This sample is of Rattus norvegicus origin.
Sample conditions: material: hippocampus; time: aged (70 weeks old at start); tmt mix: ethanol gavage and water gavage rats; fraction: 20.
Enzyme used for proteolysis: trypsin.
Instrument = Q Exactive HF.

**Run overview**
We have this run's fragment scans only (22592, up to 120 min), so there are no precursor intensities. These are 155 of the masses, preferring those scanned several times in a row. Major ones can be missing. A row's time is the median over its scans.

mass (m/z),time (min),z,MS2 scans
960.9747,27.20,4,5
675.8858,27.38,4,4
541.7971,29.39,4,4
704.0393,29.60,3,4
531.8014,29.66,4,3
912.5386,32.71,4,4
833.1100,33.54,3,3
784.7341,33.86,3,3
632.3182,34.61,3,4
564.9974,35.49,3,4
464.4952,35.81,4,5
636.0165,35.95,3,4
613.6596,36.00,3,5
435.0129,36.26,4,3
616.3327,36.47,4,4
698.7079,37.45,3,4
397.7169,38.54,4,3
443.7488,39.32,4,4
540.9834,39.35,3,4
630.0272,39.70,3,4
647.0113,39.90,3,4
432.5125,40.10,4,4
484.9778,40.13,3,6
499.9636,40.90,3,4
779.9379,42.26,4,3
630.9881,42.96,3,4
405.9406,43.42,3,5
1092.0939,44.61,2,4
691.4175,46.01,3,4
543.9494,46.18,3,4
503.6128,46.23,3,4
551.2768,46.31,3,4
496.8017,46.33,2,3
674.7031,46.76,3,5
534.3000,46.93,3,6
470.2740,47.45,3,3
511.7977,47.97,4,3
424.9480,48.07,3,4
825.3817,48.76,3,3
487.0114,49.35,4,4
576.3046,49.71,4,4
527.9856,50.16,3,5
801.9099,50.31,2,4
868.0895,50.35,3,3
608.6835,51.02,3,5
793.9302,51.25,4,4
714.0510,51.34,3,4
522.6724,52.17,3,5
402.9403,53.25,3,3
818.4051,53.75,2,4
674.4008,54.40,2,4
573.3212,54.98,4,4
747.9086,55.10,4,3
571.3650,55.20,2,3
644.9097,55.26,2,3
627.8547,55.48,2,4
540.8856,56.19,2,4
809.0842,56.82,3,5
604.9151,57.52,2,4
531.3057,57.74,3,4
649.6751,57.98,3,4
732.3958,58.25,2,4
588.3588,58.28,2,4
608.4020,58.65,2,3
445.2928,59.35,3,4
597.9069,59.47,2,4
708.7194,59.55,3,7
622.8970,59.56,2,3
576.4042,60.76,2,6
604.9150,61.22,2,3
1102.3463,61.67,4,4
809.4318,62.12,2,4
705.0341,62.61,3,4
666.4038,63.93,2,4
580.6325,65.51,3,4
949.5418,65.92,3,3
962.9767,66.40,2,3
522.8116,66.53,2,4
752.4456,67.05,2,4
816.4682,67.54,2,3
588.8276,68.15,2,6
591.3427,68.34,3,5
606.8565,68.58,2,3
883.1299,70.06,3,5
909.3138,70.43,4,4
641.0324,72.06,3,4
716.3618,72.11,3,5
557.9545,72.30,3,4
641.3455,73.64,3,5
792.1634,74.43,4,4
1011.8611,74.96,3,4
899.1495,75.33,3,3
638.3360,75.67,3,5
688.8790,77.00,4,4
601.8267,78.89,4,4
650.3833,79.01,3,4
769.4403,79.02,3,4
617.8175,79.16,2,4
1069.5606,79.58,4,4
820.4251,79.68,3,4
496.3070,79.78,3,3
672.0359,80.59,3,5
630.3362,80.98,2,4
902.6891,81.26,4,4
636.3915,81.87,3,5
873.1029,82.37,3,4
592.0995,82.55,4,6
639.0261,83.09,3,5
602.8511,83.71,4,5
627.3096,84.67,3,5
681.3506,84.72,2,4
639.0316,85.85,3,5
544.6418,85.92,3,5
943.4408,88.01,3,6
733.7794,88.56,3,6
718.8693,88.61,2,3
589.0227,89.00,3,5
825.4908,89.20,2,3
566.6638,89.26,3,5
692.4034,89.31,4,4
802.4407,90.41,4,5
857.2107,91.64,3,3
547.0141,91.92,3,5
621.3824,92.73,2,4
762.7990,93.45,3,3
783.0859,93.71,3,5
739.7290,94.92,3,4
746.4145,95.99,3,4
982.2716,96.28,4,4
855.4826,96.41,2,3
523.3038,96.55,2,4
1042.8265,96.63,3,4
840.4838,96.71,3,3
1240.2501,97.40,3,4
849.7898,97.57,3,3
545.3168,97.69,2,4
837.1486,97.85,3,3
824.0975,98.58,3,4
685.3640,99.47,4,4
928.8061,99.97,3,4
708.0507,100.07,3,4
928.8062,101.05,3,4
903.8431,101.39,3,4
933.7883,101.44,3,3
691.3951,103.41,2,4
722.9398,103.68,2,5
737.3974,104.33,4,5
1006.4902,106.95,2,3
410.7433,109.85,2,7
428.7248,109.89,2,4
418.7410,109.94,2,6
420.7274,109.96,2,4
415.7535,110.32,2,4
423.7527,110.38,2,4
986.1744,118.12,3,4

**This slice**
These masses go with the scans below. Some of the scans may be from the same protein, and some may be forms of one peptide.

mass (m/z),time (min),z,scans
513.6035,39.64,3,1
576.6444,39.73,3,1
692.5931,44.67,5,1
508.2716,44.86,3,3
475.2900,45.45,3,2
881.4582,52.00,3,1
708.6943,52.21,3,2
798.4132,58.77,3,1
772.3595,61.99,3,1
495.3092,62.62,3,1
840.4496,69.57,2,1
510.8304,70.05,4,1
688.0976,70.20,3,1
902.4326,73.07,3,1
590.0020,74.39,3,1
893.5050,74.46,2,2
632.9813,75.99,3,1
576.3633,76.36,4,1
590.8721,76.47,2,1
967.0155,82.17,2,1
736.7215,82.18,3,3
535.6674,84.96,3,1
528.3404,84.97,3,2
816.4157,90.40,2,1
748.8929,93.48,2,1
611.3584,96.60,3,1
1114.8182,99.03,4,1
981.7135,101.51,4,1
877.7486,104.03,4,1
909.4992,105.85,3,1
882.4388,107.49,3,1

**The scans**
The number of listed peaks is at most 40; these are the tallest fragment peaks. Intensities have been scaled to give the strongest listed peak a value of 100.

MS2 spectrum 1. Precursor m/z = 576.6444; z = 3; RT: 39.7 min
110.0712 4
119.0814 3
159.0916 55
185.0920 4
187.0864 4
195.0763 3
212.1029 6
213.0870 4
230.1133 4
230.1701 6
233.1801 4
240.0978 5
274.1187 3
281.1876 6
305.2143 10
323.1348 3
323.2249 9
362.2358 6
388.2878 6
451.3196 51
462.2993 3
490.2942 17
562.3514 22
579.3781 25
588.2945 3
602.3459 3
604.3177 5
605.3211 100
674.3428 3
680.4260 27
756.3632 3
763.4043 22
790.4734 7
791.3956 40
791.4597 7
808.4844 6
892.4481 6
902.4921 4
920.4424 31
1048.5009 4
What each peak is: 605.3211 -> b3, 159.0916 -> imm(W), 451.3196 -> y1, 791.3956 -> b4, 920.4424 -> b5, 680.4260 -> y3, 579.3781 -> y2, 763.4043 -> a4, 562.3514 -> y2-NH3, 490.2942 -> b2, 305.2143 -> whole tag, 790.4734 -> y4-H2O, 791.4597 -> y4-NH3, 808.4844 -> y4, 362.2358 -> b1, 212.1029 -> QT-H2O internal, 892.4481 -> a5, 230.1133 -> QT internal, 1048.5009 -> b6, 462.2993 -> a2, 588.2945 -> b3-NH3
Ranked matches:
1. [TMTpro]-GQDWEQTQK[TMTpro] (99%)

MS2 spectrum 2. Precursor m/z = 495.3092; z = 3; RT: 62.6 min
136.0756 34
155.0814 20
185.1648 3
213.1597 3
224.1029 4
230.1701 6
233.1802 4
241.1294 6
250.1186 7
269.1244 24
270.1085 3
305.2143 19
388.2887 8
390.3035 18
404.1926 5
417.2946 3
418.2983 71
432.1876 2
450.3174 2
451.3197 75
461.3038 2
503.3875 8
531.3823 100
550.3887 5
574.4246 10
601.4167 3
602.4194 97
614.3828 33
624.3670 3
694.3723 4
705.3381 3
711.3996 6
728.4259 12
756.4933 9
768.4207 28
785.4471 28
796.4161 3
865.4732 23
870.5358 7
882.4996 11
What each peak is: 531.3823 -> b2, 602.4194 -> b3, 451.3197 -> y1, 418.2983 -> b1, 136.0756 -> imm(Y), 614.3828 -> y2, 768.4207 -> y4-NH3, 785.4471 -> y4, 269.1244 -> PGN internal, 865.4732 -> y5-NH3, 155.0814 -> PG internal, 305.2143 -> whole tag, 390.3035 -> a1, 728.4259 -> y3, 882.4996 -> y5, 574.4246 -> a3, 756.4933 -> b5, 503.3875 -> a2, 870.5358 -> b6, 711.3996 -> y3-NH3, 432.1876 -> PGNY internal
Ranked matches:
1. [TMTpro]-LLAPGNYK[TMTpro] (99%)

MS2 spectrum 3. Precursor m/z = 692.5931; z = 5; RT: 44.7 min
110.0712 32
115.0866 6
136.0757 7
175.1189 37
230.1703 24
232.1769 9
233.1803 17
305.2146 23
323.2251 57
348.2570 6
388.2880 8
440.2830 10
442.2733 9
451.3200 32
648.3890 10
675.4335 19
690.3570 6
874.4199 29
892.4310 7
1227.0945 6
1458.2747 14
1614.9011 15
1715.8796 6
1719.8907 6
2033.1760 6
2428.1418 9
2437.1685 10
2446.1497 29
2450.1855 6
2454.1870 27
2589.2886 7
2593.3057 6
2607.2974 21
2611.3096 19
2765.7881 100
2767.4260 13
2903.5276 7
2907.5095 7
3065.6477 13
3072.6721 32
What each peak is: none made
Ranked matches: no peptide assigned

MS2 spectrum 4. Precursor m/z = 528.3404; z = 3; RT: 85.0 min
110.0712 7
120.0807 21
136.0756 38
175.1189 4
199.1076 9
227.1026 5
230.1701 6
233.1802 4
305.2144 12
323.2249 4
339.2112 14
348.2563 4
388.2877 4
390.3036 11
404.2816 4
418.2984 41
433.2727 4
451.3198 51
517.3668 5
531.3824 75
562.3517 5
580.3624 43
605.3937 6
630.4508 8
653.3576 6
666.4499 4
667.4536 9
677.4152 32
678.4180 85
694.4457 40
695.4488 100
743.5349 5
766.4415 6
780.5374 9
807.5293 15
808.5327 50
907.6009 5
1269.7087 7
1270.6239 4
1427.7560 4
What each peak is: 531.3824 -> b2, 451.3198 -> y1, 580.3624 -> y2, 418.2984 -> b1, 694.4457 -> b3, 136.0756 -> imm(Y), 677.4152 -> y3, 807.5293 -> b4, 339.2112 -> y3 2+, 305.2144 -> whole tag, 390.3036 -> a1, 199.1076 -> PE-CO internal, 562.3517 -> y2-H2O, 227.1026 -> PE internal, 666.4499 -> a3
Ranked matches:
1. [TMTpro]-LIYLVPEK[TMTpro] (99%)

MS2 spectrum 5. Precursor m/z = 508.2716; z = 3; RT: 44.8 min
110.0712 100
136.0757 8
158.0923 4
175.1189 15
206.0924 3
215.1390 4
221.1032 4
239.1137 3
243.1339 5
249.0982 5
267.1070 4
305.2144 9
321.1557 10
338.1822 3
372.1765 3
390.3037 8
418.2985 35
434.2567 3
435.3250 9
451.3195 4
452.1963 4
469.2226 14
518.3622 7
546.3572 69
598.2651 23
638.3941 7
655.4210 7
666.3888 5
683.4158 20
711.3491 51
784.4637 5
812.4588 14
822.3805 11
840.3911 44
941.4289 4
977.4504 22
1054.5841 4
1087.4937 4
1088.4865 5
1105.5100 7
What each peak is: 110.0712 -> imm(H), 546.3572 -> b2, 711.3491 -> y5, 840.3911 -> y6, 418.2985 -> b1, 598.2651 -> y4, 977.4504 -> y7, 683.4158 -> b3, 175.1189 -> y1, 812.4588 -> b4, 469.2226 -> y3, 822.3805 -> y6-H2O, 321.1557 -> y2-NH3, 305.2144 -> whole tag, 136.0757 -> imm(Y), 390.3037 -> a1, 518.3622 -> a2, 1105.5100 -> y8, 655.4210 -> a3, 666.3888 -> b3-NH3, 243.1339 -> EI internal, 784.4637 -> a4, 1088.4865 -> y8-NH3, 249.0982 -> HE-H2O internal, 1054.5841 -> b6, 452.1963 -> y3-NH3, 158.0923 -> y1-NH3, 267.1070 -> HE internal, 1087.4937 -> y8-H2O, 215.1390 -> EI-CO internal, 338.1822 -> y2, 372.1765 -> EIE internal, 239.1137 -> HE-CO internal
Ranked matches:
1. [TMTpro]-LQHEIEMYR (99%)

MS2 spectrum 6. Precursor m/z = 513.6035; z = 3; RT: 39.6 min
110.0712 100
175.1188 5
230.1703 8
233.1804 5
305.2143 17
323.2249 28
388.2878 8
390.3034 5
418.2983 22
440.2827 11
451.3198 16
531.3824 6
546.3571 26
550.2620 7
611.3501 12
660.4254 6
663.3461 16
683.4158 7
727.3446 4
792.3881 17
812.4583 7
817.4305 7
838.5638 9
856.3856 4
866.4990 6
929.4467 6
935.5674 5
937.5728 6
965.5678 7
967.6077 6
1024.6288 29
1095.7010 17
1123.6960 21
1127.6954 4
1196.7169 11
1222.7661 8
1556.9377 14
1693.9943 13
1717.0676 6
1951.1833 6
Compared with scan 5, the neutral mass is about 16.00 Da heavier. Shared peaks include that scan's b1, b2, b3, b4 and y1. Shifted by that mass: scan 5's y5 to 727.3446, y6 to 856.3856.
What each peak is: 110.0712 -> imm(H), 546.3571 -> b2, 418.2983 -> b1, 305.2143 -> whole tag, 792.3881 -> y6-CH4SO, 663.3461 -> y5-CH4SO, 550.2620 -> y4-CH4SO, 812.4583 -> b4, 683.4158 -> b3, 929.4467 -> y7-CH4SO, 175.1188 -> y1, 390.3034 -> a1, 727.3446 -> y5, 856.3856 -> y6
Ranked matches:
1. [TMTpro]-LQHEIEM[Oxidation]YR (99%)

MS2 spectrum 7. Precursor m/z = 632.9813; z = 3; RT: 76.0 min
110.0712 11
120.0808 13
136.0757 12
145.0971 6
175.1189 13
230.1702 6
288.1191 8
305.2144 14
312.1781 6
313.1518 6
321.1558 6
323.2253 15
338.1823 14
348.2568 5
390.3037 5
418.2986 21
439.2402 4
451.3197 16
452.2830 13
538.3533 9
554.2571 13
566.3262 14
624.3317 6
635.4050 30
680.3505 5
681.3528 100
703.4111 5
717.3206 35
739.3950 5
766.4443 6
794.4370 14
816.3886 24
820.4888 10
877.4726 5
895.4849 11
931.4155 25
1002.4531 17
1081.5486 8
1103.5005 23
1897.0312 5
What each peak is: 681.3528 -> b3, 717.3206 -> y5, 931.4155 -> y7, 816.3886 -> y6, 1103.5005 -> y9, 1002.4531 -> y8, 794.4370 -> b4, 338.1823 -> y2, 305.2144 -> whole tag, 566.3262 -> b2, 175.1189 -> y1, 554.2571 -> y4, 120.0808 -> imm(F), 452.2830 -> b1, 136.0757 -> imm(Y), 895.4849 -> b5, 1081.5486 -> b7, 288.1191 -> TAD internal, 766.4443 -> a4, 321.1558 -> y2-NH3, 877.4726 -> b5-H2O
Ranked matches:
1. [TMTpro]-FNDITADVYSEYR (99%)

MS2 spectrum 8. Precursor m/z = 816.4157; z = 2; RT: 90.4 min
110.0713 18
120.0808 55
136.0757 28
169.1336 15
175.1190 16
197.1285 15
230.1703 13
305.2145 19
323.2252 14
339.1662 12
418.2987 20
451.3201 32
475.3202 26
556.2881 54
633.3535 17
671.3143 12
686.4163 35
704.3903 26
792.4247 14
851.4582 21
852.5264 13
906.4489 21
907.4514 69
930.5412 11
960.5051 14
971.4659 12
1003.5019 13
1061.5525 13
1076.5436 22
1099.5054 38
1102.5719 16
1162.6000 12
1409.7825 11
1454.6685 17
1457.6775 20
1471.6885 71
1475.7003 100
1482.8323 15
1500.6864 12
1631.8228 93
What each peak is: 1631.8228 -> precursor, 120.0808 -> imm(F), 556.2881 -> y4, 1099.5054 -> y9, 1076.5436 -> b7, 418.2987 -> b1, 305.2145 -> whole tag, 175.1190 -> y1, 671.3143 -> y5
Ranked matches:
1. [TMTpro]-LDEGLEDFFSR (99%)

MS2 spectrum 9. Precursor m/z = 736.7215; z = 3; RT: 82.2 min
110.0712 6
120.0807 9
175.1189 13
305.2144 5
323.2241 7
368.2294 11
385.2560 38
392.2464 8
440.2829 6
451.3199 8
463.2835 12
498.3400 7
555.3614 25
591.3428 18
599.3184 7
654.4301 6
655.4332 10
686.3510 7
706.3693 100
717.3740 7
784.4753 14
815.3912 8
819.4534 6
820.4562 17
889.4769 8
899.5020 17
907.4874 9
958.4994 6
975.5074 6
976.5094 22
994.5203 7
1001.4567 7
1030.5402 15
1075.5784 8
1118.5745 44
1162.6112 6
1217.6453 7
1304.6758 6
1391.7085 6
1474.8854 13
What each peak is: 706.3693 -> b4, 385.2560 -> y3, 555.3614 -> y5, 591.3428 -> b3, 175.1189 -> y1, 463.2835 -> b2, 368.2294 -> y3-NH3, 392.2464 -> b1, 686.3510 -> y13-H2O 2+, 498.3400 -> y4, 599.3184 -> y11-H2O 2+, 819.4534 -> b5, 975.5074 -> b7-H2O, 654.4301 -> y6, 305.2144 -> whole tag
Ranked matches:
1. [TMTpro]-SAQDLSSVSMDEVGIPLR (99%)

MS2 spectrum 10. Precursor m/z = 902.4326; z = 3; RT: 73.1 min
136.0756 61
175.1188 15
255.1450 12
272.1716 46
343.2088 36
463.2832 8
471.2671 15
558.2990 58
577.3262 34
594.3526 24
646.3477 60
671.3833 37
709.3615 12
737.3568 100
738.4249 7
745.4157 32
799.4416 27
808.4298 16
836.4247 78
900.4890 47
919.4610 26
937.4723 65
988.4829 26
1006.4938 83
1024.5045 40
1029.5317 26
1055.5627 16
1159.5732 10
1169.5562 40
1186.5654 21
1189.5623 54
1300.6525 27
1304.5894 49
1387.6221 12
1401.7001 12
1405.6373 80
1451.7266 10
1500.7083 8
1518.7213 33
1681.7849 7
What each peak is: 737.3568 -> b4, 1006.4938 -> b7-H2O, 1405.6373 -> y12, 836.4247 -> b5, 937.4723 -> b6, 136.0756 -> imm(Y), 558.2990 -> y5, 1189.5623 -> y10, 1304.5894 -> y11, 900.4890 -> y8, 272.1716 -> y2, 1024.5045 -> b7, 1169.5562 -> b8-H2O, 671.3833 -> y6, 343.2088 -> y3, 577.3262 -> b3, 1518.7213 -> y13, 1300.6525 -> b9, 799.4416 -> y7, 919.4610 -> b6-H2O, 1029.5317 -> y9, 808.4298 -> a5, 471.2671 -> y4, 175.1188 -> y1, 1387.6221 -> y12-H2O, 709.3615 -> a4, 1401.7001 -> b10, 255.1450 -> y2-NH3, 1500.7083 -> y13-H2O, 463.2832 -> b2, 1681.7849 -> y14
Ranked matches:
1. [TMTpro]-GTNC[Carbamidomethyl]VTSYLTDC[Carbamidomethyl]ETQLSQAPR (99%)

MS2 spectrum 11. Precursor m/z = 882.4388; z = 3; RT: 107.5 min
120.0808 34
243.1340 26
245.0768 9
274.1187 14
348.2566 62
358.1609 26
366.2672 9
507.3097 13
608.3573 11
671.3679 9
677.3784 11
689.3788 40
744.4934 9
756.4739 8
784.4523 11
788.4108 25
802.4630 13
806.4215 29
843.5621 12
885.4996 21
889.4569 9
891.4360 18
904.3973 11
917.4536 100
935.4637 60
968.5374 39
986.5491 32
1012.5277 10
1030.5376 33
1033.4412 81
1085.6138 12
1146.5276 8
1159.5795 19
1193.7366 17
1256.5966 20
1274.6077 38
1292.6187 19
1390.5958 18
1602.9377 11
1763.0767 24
What each peak is: 348.2566 -> a1, 689.3788 -> b4, 120.0808 -> imm(F), 986.5491 -> b7-H2O, 885.4996 -> b6-H2O, 802.4630 -> b5, 1085.6138 -> b8-H2O, 784.4523 -> b5-H2O, 671.3679 -> b4-H2O
Ranked matches:
1. [TMTpro]-APDTLTTVFFPASWWIM[Oxidation]NNN (60%)

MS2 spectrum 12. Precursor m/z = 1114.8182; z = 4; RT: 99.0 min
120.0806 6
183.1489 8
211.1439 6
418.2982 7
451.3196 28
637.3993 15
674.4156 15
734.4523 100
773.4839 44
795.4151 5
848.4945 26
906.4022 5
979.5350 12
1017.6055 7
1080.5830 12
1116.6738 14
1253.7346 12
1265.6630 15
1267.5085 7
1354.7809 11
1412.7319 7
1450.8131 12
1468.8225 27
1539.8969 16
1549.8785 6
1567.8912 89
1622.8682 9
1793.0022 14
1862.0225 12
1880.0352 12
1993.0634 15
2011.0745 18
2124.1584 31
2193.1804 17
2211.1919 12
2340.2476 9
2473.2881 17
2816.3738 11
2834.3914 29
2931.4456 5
What each peak is: 734.4523 -> y3, 1567.8912 -> b12, 773.4839 -> b5, 2124.1584 -> b17, 2834.3914 -> b23, 451.3196 -> y1, 1468.8225 -> b11, 848.4945 -> y4, 2011.0745 -> b16, 2473.2881 -> b20, 2193.1804 -> b18-H2O, 1539.8969 -> a12, 674.4156 -> b4, 1265.6630 -> y8, 1993.0634 -> b16-H2O, 637.3993 -> y2, 1793.0022 -> b14, 1116.6738 -> b8, 2211.1919 -> b18, 979.5350 -> y5, 1253.7346 -> b9, 1862.0225 -> b15-H2O, 1080.5830 -> y6, 1450.8131 -> b11-H2O, 1880.0352 -> b15, 2816.3738 -> b23-H2O, 1354.7809 -> b10, 2340.2476 -> b19-H2O, 1622.8682 -> y11, 183.1489 -> PL-CO internal, 1017.6055 -> b7, 1412.7319 -> y9, 418.2982 -> b1, 120.0806 -> imm(F), 211.1439 -> PL internal, 1549.8785 -> b12-H2O, 2931.4456 -> b24
Ranked matches:
1. [TMTpro]-LQGAVPFVHTNVPQSMLSFDC[Carbamidomethyl]SNPLFGQTMNPWK[TMTpro] (99%)

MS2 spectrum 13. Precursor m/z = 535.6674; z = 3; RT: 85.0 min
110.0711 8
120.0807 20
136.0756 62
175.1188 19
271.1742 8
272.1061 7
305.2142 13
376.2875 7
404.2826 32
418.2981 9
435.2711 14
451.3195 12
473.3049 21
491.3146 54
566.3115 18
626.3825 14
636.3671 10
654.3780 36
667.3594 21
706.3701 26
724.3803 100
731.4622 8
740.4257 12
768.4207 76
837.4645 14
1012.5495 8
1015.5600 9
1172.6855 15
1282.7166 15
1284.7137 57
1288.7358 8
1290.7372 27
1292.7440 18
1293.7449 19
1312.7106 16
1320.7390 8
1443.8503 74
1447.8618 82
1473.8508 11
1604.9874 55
What each peak is: none made
Ranked matches: none found

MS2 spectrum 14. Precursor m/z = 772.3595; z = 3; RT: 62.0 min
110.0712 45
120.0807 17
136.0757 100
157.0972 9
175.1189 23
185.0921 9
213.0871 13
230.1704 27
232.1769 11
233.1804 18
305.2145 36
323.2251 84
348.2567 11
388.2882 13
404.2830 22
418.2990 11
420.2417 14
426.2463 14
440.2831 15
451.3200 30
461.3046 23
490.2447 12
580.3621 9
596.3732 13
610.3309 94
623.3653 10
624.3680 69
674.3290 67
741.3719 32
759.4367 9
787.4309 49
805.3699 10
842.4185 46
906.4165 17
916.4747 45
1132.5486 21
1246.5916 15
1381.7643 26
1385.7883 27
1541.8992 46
What each peak is: 136.0757 -> imm(Y), 610.3309 -> y6-CH4SO, 624.3680 -> b3, 674.3290 -> y6, 787.4309 -> b4, 842.4185 -> y8-CH4SO, 916.4747 -> b5, 305.2145 -> whole tag, 741.3719 -> y7-CH4SO, 175.1189 -> y1, 461.3046 -> b2, 404.2830 -> b1, 1132.5486 -> b7, 906.4165 -> y8, 1246.5916 -> b8, 426.2463 -> y4-CH4SO, 596.3732 -> a3, 490.2447 -> y4, 805.3699 -> y7, 185.0921 -> PS internal, 759.4367 -> a4, 157.0972 -> PS-CO internal
Ranked matches:
1. [TMTpro]-VGYYETDNYTMPSPAM[Oxidation]R (99%)

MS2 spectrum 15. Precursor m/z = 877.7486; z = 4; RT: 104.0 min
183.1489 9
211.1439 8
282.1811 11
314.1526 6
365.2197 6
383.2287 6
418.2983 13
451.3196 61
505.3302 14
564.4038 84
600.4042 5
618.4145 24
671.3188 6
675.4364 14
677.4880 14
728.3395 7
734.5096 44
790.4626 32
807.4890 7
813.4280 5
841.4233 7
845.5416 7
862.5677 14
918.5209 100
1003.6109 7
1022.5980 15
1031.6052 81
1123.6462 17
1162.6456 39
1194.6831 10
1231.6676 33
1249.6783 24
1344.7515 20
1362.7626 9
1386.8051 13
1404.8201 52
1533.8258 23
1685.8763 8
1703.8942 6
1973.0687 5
What each peak is: 918.5209 -> b6, 564.4038 -> y2, 1031.6052 -> b7, 451.3196 -> y1, 1404.8201 -> y10, 734.5096 -> y4, 1162.6456 -> b8, 1231.6676 -> b9-H2O, 790.4626 -> b5, 618.4145 -> b3, 1249.6783 -> b9, 1533.8258 -> b12, 1344.7515 -> b10-H2O, 1123.6462 -> y7, 1022.5980 -> y6, 675.4364 -> b4, 505.3302 -> b2, 862.5677 -> y5, 677.4880 -> y3, 1386.8051 -> y10-H2O, 418.2983 -> b1, 282.1811 -> PLA internal, 1194.6831 -> y8, 1362.7626 -> b10, 183.1489 -> LP-CO internal, 211.1439 -> LP internal, 1003.6109 -> a7, 845.5416 -> y5-NH3, 1703.8942 -> b14-H2O, 383.2287 -> PLAT internal, 671.3188 -> PLATC[Carbamidomethyl]Q internal, 600.4042 -> b3-H2O, 1973.0687 -> b17-H2O
Ranked matches:
1. [TMTpro]-LSIGDQIMSINGTSLVGLPLATC[Carbamidomethyl]QGIIK[TMTpro] (99%)

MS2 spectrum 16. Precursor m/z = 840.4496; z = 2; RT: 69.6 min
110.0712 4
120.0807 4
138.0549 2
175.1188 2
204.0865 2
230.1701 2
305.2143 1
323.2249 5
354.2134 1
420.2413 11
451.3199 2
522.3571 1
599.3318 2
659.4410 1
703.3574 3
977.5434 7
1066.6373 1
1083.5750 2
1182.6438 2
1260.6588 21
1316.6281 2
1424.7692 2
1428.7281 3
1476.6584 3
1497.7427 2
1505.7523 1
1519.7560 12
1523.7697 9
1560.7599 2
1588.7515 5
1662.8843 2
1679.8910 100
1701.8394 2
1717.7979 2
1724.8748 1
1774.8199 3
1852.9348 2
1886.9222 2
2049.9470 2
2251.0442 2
What each peak is: 1679.8910 -> precursor, 1260.6588 -> y12, 420.2413 -> b1, 977.5434 -> y9, 120.0807 -> imm(F), 703.3574 -> b4, 175.1188 -> y1, 354.2134 -> y3-NH3, 305.2143 -> whole tag
Ranked matches:
1. [TMTpro]-DPADSAFTSLPVR (60%)

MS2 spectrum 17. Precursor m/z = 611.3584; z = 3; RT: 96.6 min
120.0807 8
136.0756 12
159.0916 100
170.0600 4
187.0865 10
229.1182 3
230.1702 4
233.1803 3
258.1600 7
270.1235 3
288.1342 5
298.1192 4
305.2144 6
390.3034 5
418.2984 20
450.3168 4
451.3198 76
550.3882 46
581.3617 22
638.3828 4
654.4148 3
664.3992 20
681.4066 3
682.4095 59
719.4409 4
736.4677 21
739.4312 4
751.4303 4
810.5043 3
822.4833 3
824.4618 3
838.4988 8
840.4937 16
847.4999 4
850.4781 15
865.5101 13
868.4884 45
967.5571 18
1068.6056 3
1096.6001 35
What each peak is: 159.0916 -> imm(W), 451.3198 -> y1, 682.4095 -> b3, 550.3882 -> y2, 868.4884 -> b4, 1096.6001 -> b6, 581.3617 -> b2, 736.4677 -> y3, 664.3992 -> b3-H2O, 418.2984 -> b1, 967.5571 -> b5, 840.4937 -> a4, 850.4781 -> b4-H2O, 865.5101 -> y4, 136.0756 -> imm(Y), 305.2144 -> whole tag, 288.1342 -> TW internal, 390.3034 -> a1, 847.4999 -> y4-H2O, 719.4409 -> y3-NH3, 229.1182 -> VE internal, 270.1235 -> TW-H2O internal, 654.4148 -> a3, 1068.6056 -> a6
Ranked matches:
1. [TMTpro]-LYTWVEWVK[TMTpro] (99%)

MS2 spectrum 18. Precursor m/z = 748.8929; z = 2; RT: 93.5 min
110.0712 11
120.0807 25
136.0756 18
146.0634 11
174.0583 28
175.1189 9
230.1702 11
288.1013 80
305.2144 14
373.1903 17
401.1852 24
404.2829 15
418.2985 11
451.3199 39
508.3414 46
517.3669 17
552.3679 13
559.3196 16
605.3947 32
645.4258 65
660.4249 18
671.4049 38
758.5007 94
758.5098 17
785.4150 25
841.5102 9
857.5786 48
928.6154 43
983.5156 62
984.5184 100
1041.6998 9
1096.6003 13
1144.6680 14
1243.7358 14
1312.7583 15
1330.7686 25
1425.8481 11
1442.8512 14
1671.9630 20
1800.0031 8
What each peak is: 288.1013 -> b2, 983.5156 -> y9, 174.0583 -> b1, 785.4150 -> y7, 401.1852 -> b3, 373.1903 -> a3, 559.3196 -> y5, 1096.6003 -> y10, 146.0634 -> a1, 175.1189 -> y1
Ranked matches:
1. [Acetyl]-MNLLPTPESPVTR (99%)

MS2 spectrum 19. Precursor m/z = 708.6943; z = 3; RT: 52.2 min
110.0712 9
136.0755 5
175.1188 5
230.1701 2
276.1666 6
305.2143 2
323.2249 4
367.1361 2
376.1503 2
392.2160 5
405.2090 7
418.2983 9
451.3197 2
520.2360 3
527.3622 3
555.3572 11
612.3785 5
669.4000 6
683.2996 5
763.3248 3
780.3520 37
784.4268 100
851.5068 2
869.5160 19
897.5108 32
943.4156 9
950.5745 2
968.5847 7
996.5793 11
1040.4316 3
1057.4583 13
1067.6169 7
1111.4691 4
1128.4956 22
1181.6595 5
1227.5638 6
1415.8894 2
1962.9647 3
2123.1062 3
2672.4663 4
What each peak is: 784.4268 -> b5, 780.3520 -> y6, 897.5108 -> b6, 1128.4956 -> y9, 869.5160 -> a6, 1057.4583 -> y8, 555.3572 -> b2, 996.5793 -> b7, 418.2983 -> b1, 110.0712 -> imm(H), 943.4156 -> y7, 1067.6169 -> b8, 968.5847 -> a7, 405.2090 -> y3, 276.1666 -> y2, 1227.5638 -> y10, 669.4000 -> b4, 136.0755 -> imm(Y), 683.2996 -> y5, 175.1188 -> y1, 612.3785 -> b3, 1181.6595 -> b9, 1111.4691 -> y9-NH3, 763.3248 -> y6-NH3, 1040.4316 -> y8-NH3, 527.3622 -> a2, 520.2360 -> y4, 367.1361 -> HGGD internal, 376.1503 -> PYD internal, 305.2143 -> whole tag
Ranked matches:
1. [TMTpro]-LHGGDLVANYPYDETR (99%)

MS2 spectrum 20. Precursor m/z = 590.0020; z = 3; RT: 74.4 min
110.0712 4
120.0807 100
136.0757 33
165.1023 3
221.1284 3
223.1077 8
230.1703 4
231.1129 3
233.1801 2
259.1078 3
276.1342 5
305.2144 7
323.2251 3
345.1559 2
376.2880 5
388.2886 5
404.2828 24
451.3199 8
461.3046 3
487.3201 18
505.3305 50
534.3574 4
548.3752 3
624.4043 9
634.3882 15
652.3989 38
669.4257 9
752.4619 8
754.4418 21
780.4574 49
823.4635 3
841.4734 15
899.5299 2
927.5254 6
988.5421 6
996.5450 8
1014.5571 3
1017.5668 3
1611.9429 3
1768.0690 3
What each peak is: 120.0807 -> imm(F), 505.3305 -> b2, 780.4574 -> b4, 652.3989 -> b3, 136.0757 -> imm(Y), 404.2828 -> b1, 754.4418 -> y4, 487.3201 -> b2-H2O, 634.3882 -> b3-H2O, 841.4734 -> y5, 624.4043 -> a3, 996.5450 -> b6-H2O, 451.3199 -> y1, 752.4619 -> a4, 305.2144 -> whole tag, 927.5254 -> b5, 988.5421 -> y6, 276.1342 -> FQ internal, 376.2880 -> a1, 534.3574 -> y2, 1014.5571 -> b6, 823.4635 -> y5-H2O, 899.5299 -> a5
Ranked matches:
1. [TMTpro]-VTFQFSYGT[Dehydrated]K[TMTpro] (90%)

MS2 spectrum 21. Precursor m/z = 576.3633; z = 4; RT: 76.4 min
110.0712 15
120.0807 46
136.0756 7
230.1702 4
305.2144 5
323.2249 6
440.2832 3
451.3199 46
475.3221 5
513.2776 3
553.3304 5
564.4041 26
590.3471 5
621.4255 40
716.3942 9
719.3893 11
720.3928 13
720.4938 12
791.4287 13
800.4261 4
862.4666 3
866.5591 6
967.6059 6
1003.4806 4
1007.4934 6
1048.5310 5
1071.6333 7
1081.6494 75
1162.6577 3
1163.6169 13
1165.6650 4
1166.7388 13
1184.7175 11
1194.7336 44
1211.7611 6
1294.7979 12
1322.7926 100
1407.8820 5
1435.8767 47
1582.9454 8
What each peak is: 1322.7926 -> b6, 1081.6494 -> b4, 1435.8767 -> b7, 120.0807 -> imm(F), 451.3199 -> y1, 1194.7336 -> b5, 621.4255 -> y3, 564.4041 -> y2, 1166.7388 -> a5, 1294.7979 -> a6, 720.4938 -> y4, 1582.9454 -> b8, 866.5591 -> b2, 967.6059 -> b3, 305.2144 -> whole tag, 1407.8820 -> a7
Ranked matches:
1. [TMTpro]-K[TMTpro]ETNIQLFVGLK[TMTpro] (99%)

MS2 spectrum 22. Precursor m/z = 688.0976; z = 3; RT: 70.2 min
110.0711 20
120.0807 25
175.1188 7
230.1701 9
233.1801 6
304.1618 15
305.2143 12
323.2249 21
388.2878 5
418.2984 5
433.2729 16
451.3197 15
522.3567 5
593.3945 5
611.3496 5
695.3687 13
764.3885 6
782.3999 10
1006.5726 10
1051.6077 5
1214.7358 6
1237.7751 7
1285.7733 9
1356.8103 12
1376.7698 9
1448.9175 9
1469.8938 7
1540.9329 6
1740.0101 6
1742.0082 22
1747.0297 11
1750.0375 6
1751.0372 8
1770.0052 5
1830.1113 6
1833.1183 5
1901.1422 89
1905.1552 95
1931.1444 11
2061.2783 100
What each peak is: 451.3197 -> y1, 305.2143 -> whole tag, 1356.8103 -> b8, 1285.7733 -> b7, 1469.8938 -> b9, 1540.9329 -> b10, 1214.7358 -> b6, 522.3567 -> y2, 593.3945 -> y3
Ranked matches:
1. [TMTpro]-K[TMTpro]LEAAAAALAAK[TMTpro] with a sodium ion in place of a proton (+21.982 Da) (unlocalised) (40%)

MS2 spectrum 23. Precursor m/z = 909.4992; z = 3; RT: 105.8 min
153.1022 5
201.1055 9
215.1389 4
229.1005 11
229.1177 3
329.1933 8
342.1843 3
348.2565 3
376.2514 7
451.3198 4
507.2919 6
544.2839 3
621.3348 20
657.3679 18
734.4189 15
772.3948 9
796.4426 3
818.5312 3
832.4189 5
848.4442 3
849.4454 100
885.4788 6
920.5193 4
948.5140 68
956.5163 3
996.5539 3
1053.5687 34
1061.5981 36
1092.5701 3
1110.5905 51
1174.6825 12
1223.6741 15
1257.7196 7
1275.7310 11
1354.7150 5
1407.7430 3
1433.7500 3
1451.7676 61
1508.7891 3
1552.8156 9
What each peak is: 849.4454 -> b5, 948.5140 -> b6, 1451.7676 -> y14, 1110.5905 -> y11, 1061.5981 -> b7, 1053.5687 -> y10, 621.3348 -> b3, 657.3679 -> y6, 1223.6741 -> y12, 734.4189 -> b4, 1174.6825 -> b8, 1275.7310 -> b9, 229.1005 -> PM internal, 772.3948 -> y7, 1552.8156 -> y15, 201.1055 -> PM-CO internal, 329.1933 -> y3, 376.2514 -> b1, 1257.7196 -> b9-H2O, 885.4788 -> y8, 507.2919 -> b2, 1354.7150 -> y13, 832.4189 -> b5-NH3, 215.1389 -> LT internal, 920.5193 -> a6, 956.5163 -> y9, 1433.7500 -> y14-H2O, 1092.5701 -> y11-H2O, 342.1843 -> PML internal, 544.2839 -> y5, 229.1177 -> LD internal, 348.2565 -> a1
Ranked matches:
1. [TMTpro]-AMNLDVLLTPMLGPALDLNTPGR (99%)

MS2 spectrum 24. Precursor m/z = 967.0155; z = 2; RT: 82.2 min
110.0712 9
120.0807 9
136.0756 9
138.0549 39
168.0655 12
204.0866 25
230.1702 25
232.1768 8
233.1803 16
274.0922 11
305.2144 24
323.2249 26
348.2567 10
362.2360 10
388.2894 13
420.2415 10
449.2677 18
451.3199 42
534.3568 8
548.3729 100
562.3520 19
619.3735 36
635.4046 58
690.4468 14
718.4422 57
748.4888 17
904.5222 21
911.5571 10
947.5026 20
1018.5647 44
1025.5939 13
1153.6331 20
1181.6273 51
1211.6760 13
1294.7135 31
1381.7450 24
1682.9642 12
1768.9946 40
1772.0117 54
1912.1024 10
What each peak is: none made
Ranked matches: unassigned

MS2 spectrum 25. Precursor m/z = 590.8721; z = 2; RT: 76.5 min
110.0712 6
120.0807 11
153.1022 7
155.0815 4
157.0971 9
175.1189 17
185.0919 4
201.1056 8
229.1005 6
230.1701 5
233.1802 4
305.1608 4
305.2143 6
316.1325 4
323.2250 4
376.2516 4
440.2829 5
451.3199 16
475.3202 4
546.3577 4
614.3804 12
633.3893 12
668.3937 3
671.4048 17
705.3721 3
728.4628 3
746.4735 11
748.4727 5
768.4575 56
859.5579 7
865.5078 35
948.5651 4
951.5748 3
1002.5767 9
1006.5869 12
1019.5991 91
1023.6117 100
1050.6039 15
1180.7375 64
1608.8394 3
What each peak is: 1180.7375 -> precursor, 175.1189 -> y1, 633.3893 -> b3, 120.0807 -> imm(F), 746.4735 -> b4, 859.5579 -> b5, 305.2143 -> whole tag, 748.4727 -> y6, 546.3577 -> b2, 305.1608 -> y2-NH3, 728.4628 -> b4-H2O
Ranked matches:
1. [TMTpro]-QLSILFR (90%)

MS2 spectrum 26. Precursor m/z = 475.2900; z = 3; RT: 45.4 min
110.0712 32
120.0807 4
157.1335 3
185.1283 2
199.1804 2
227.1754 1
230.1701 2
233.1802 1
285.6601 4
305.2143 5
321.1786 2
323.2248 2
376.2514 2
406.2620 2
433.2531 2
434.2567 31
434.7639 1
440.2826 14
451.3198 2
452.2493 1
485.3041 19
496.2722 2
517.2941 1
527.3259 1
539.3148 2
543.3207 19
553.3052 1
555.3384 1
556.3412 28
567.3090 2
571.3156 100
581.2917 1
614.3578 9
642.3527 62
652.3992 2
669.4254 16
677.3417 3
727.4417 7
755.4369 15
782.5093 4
What each peak is: 110.0712 -> imm(H), 669.4254 -> y3, 755.4369 -> b4, 727.4417 -> a4, 305.2143 -> whole tag, 120.0807 -> imm(F), 451.3198 -> y1, 652.3992 -> y3-NH3, 376.2514 -> b1
Ranked matches:
1. [TMTpro]-ALEHAFK[TMTpro] (60%)

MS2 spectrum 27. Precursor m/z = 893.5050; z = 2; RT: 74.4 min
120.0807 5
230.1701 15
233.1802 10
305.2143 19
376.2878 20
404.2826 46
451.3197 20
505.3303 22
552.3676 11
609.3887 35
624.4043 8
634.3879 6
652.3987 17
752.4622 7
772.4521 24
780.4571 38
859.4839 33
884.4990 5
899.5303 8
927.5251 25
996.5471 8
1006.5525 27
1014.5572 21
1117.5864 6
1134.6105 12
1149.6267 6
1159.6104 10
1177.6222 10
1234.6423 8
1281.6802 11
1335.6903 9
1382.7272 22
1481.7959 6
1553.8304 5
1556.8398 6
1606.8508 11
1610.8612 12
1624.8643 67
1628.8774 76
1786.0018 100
Against scan 20, this peptide measures about 18.01 Da heavier. Recurring here: that scan's b1, b2, b3, b4, b5, b6 and y1. Shifted by that mass: that scan's y2 to 552.3676, y4 to 772.4521, y5 to 859.4839, y6 to 1006.5525.
What each peak is: 1786.0018 -> precursor, 404.2826 -> b1, 780.4571 -> b4, 609.3887 -> y3, 859.4839 -> y5, 1006.5525 -> y6, 927.5251 -> b5, 772.4521 -> y4, 505.3303 -> b2, 1382.7272 -> y9, 1014.5572 -> b6, 376.2878 -> a1, 451.3197 -> y1, 305.2143 -> whole tag, 652.3987 -> b3, 1134.6105 -> y7, 552.3676 -> y2, 1281.6802 -> y8, 1177.6222 -> b7, 1159.6104 -> b7-H2O, 1335.6903 -> b9, 1234.6423 -> b8, 899.5303 -> a5, 996.5471 -> b6-H2O, 624.4043 -> a3, 752.4622 -> a4, 1149.6267 -> a7, 634.3879 -> b3-H2O, 1117.5864 -> y7-NH3, 884.4990 -> precursor-H2O 2+, 120.0807 -> imm(F)
Ranked matches:
1. [TMTpro]-VTFQFSYGTK[TMTpro] (99%)

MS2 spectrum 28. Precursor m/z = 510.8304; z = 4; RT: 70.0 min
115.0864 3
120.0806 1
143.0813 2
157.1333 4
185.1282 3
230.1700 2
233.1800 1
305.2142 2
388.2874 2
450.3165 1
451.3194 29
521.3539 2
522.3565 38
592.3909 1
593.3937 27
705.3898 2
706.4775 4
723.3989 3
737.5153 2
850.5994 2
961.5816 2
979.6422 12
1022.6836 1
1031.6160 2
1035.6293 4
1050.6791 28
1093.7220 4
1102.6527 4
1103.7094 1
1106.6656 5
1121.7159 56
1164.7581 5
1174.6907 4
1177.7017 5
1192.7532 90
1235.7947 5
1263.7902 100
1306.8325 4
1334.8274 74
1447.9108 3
What each peak is: 1263.7902 -> b7, 1192.7532 -> b6, 1334.8274 -> b8, 1121.7159 -> b5, 522.3565 -> y2, 451.3194 -> y1, 1050.6791 -> b4, 593.3937 -> y3, 979.6422 -> b3, 1164.7581 -> a6, 1235.7947 -> a7, 706.4775 -> y4, 157.1333 -> AL-CO internal, 1306.8325 -> a8, 1093.7220 -> a5, 115.0864 -> AA-CO internal, 1447.9108 -> b9, 185.1282 -> AL internal, 850.5994 -> b2, 305.2142 -> whole tag, 143.0813 -> AA internal, 737.5153 -> b1, 1103.7094 -> b5-H2O, 1022.6836 -> a4
Ranked matches:
1. [TMTpro]-K[TMTpro]LEAAAAALAAK[TMTpro] (99%)

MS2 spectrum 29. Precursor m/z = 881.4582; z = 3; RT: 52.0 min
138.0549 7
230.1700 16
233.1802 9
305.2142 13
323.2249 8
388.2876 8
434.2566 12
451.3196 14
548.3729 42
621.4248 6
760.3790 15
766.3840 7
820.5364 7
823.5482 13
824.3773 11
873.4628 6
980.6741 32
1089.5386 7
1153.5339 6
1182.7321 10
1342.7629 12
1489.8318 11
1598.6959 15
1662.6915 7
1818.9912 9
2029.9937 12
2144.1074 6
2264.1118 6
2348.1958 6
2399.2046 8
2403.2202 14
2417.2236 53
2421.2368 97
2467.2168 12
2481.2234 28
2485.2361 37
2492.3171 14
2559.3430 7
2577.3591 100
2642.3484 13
What each peak is: 548.3729 -> y2, 980.6741 -> y3, 760.3790 -> b4-CH4SO, 1598.6959 -> b11-CH4SO, 451.3196 -> y1, 2642.3484 -> precursor, 305.2142 -> whole tag, 434.2566 -> b1, 1342.7629 -> y6, 824.3773 -> b4, 1489.8318 -> y7, 1182.7321 -> y5, 1818.9912 -> y10, 1089.5386 -> b7-CH4SO, 1662.6915 -> b11, 873.4628 -> b5-CH4SO, 1153.5339 -> b7
Ranked matches:
1. [TMTpro]-EM[Oxidation]QDLSEFC[Carbamidomethyl]SDK[TMTpro]PK[TMTpro] (99%)

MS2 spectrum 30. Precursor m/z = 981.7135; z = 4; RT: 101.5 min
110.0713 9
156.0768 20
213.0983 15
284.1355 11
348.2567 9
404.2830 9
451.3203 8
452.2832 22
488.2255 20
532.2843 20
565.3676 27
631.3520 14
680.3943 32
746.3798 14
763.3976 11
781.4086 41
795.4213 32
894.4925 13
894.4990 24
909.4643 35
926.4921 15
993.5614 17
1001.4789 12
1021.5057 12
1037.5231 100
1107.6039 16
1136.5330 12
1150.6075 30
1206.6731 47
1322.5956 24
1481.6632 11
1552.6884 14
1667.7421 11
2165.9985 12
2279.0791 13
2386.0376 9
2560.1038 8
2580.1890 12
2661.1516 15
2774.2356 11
What each peak is: 1206.6731 -> b8, 781.4086 -> b4, 1322.5956 -> y13, 532.2843 -> y6, 993.5614 -> b6, 1107.6039 -> b7, 631.3520 -> y7, 746.3798 -> y8, 1552.6884 -> y15, 894.4925 -> b5, 1136.5330 -> y11, 1021.5057 -> y10, 763.3976 -> b4-H2O, 404.2830 -> b1
Ranked matches:
1. [TMTpro]-VTEM[Oxidation]LVNVLSIC[Carbamidomethyl]SDDELMTEGEDQFDVGSAAAR via the M+2 peak (90%)

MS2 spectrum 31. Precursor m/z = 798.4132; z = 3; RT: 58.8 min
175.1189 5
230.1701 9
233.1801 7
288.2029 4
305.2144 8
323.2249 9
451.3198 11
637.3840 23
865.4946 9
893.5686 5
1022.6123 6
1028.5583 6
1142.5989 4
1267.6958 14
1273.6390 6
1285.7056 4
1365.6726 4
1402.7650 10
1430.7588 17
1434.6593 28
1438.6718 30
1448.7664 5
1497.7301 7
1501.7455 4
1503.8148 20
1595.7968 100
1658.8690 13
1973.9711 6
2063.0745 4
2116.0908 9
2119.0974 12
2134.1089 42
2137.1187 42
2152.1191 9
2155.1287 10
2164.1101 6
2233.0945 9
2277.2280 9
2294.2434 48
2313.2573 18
What each peak is: 637.3840 -> y3, 1430.7588 -> b7-H3PO4, 1267.6958 -> b6-H3PO4, 1658.8690 -> b9-H3PO4, 451.3198 -> y1, 865.4946 -> y5, 305.2144 -> whole tag, 1022.6123 -> b4-H3PO4, 1273.6390 -> y8, 1028.5583 -> y6, 893.5686 -> b3-H3PO4, 1142.5989 -> y7, 1365.6726 -> b6
Ranked matches:
1. [TMTpro]-SK[TMTpro]S[Phospho]EMNYIDGEK[TMTpro] (55%)
2. [TMTpro]-S[Phospho]K[TMTpro]SEMNYIDGEK[TMTpro] (40%)

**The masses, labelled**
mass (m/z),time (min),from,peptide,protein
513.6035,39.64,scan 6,[TMTpro]-LQHEIEM[Oxidation]YR,Faah
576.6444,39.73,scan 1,[TMTpro]-GQDWEQTQK[TMTpro],Nit1
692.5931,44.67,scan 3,unknown,-
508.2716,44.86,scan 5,[TMTpro]-LQHEIEMYR,Faah
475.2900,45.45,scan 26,[TMTpro]-ALEHAFK[TMTpro] (uncertain),-
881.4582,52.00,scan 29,[TMTpro]-EM[Oxidation]QDLSEFC[Carbamidomethyl]SDK[TMTpro]PK[TMTpro],Ccdc47
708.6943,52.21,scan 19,[TMTpro]-LHGGDLVANYPYDETR,Cpe
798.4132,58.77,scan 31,[TMTpro]-SK[TMTpro]S[Phospho]EMNYIDGEK[TMTpro] (site uncertain),Sorbs1
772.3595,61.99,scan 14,[TMTpro]-VGYYETDNYTMPSPAM[Oxidation]R,Faah
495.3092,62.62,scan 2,[TMTpro]-LLAPGNYK[TMTpro],a variant or close relative of Cpe
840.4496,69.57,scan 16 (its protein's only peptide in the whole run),[TMTpro]-DPADSAFTSLPVR (uncertain),"Emb, if the peptide is right (rests on one peptide)"
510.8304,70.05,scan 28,[TMTpro]-K[TMTpro]LEAAAAALAAK[TMTpro],Rpl4
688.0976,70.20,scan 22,[TMTpro]-K[TMTpro]LEAAAAALAAK[TMTpro] + a sodium ion in place of a proton (+21.982 Da) (site open) (only a guess),"Rpl4, if the peptide is right"
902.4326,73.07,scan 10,[TMTpro]-GTNC[Carbamidomethyl]VTSYLTDC[Carbamidomethyl]ETQLSQAPR,Faah
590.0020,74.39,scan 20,[TMTpro]-VTFQFSYGT[Dehydrated]K[TMTpro],Samm50
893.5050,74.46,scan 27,[TMTpro]-VTFQFSYGTK[TMTpro],Samm50
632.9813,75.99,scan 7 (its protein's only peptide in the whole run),[TMTpro]-FNDITADVYSEYR,Tapt1 (rests on one peptide)
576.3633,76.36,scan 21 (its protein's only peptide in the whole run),[TMTpro]-K[TMTpro]ETNIQLFVGLK[TMTpro],Eefsec (rests on one peptide)
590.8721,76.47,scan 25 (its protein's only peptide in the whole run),[TMTpro]-QLSILFR,Med30 (rests on one peptide)
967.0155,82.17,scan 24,unknown,-
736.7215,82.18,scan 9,[TMTpro]-SAQDLSSVSMDEVGIPLR,Sorbs1
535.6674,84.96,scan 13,unknown,-
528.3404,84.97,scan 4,[TMTpro]-LIYLVPEK[TMTpro],Itsn2
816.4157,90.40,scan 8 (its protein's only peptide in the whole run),[TMTpro]-LDEGLEDFFSR,Carmil3 (rests on one peptide)
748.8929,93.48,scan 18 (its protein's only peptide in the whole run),[Acetyl]-MNLLPTPESPVTR,Psmc3 (rests on one peptide)
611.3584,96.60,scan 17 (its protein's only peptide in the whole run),[TMTpro]-LYTWVEWVK[TMTpro],Lars1 (rests on one peptide)
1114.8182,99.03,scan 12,[TMTpro]-LQGAVPFVHTNVPQSMLSFDC[Carbamidomethyl]SNPLFGQTMNPWK[TMTpro],Faah
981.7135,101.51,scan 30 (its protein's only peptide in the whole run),[TMTpro]-VTEM[Oxidation]LVNVLSIC[Carbamidomethyl]SDDELMTEGEDQFDVGSAAAR via the M+2 peak,Ppp3cb (rests on one peptide)
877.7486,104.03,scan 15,[TMTpro]-LSIGDQIMSINGTSLVGLPLATC[Carbamidomethyl]QGIIK[TMTpro],Apba2
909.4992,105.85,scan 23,[TMTpro]-AMNLDVLLTPMLGPALDLNTPGR,Faah
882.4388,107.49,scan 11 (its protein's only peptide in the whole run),[TMTpro]-APDTLTTVFFPASWWIM[Oxidation]NNN (uncertain),"Necab3, if the peptide is right (rests on one peptide)"

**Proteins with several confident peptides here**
- Scans 2 and 19: 2 peptides of Carboxypeptidase E (Cpe, P15087) or of its close relatives.
- Scans 5, 6, 10, 12, 14 and 23: 5 peptides of Fatty-acid amide hydrolase 1 (Faah, P97612). These scans cover residues 110-130, 176-209, 327-343, 447-455 and 464-486 of its 579 residues.
- Scans 9 and 31: 2 peptides of Sorbin and SH3 domain containing 1 (Sorbs1, A0ABK0LDC1). These scans cover residues 244-261 and 308-319 of its 1623 residues.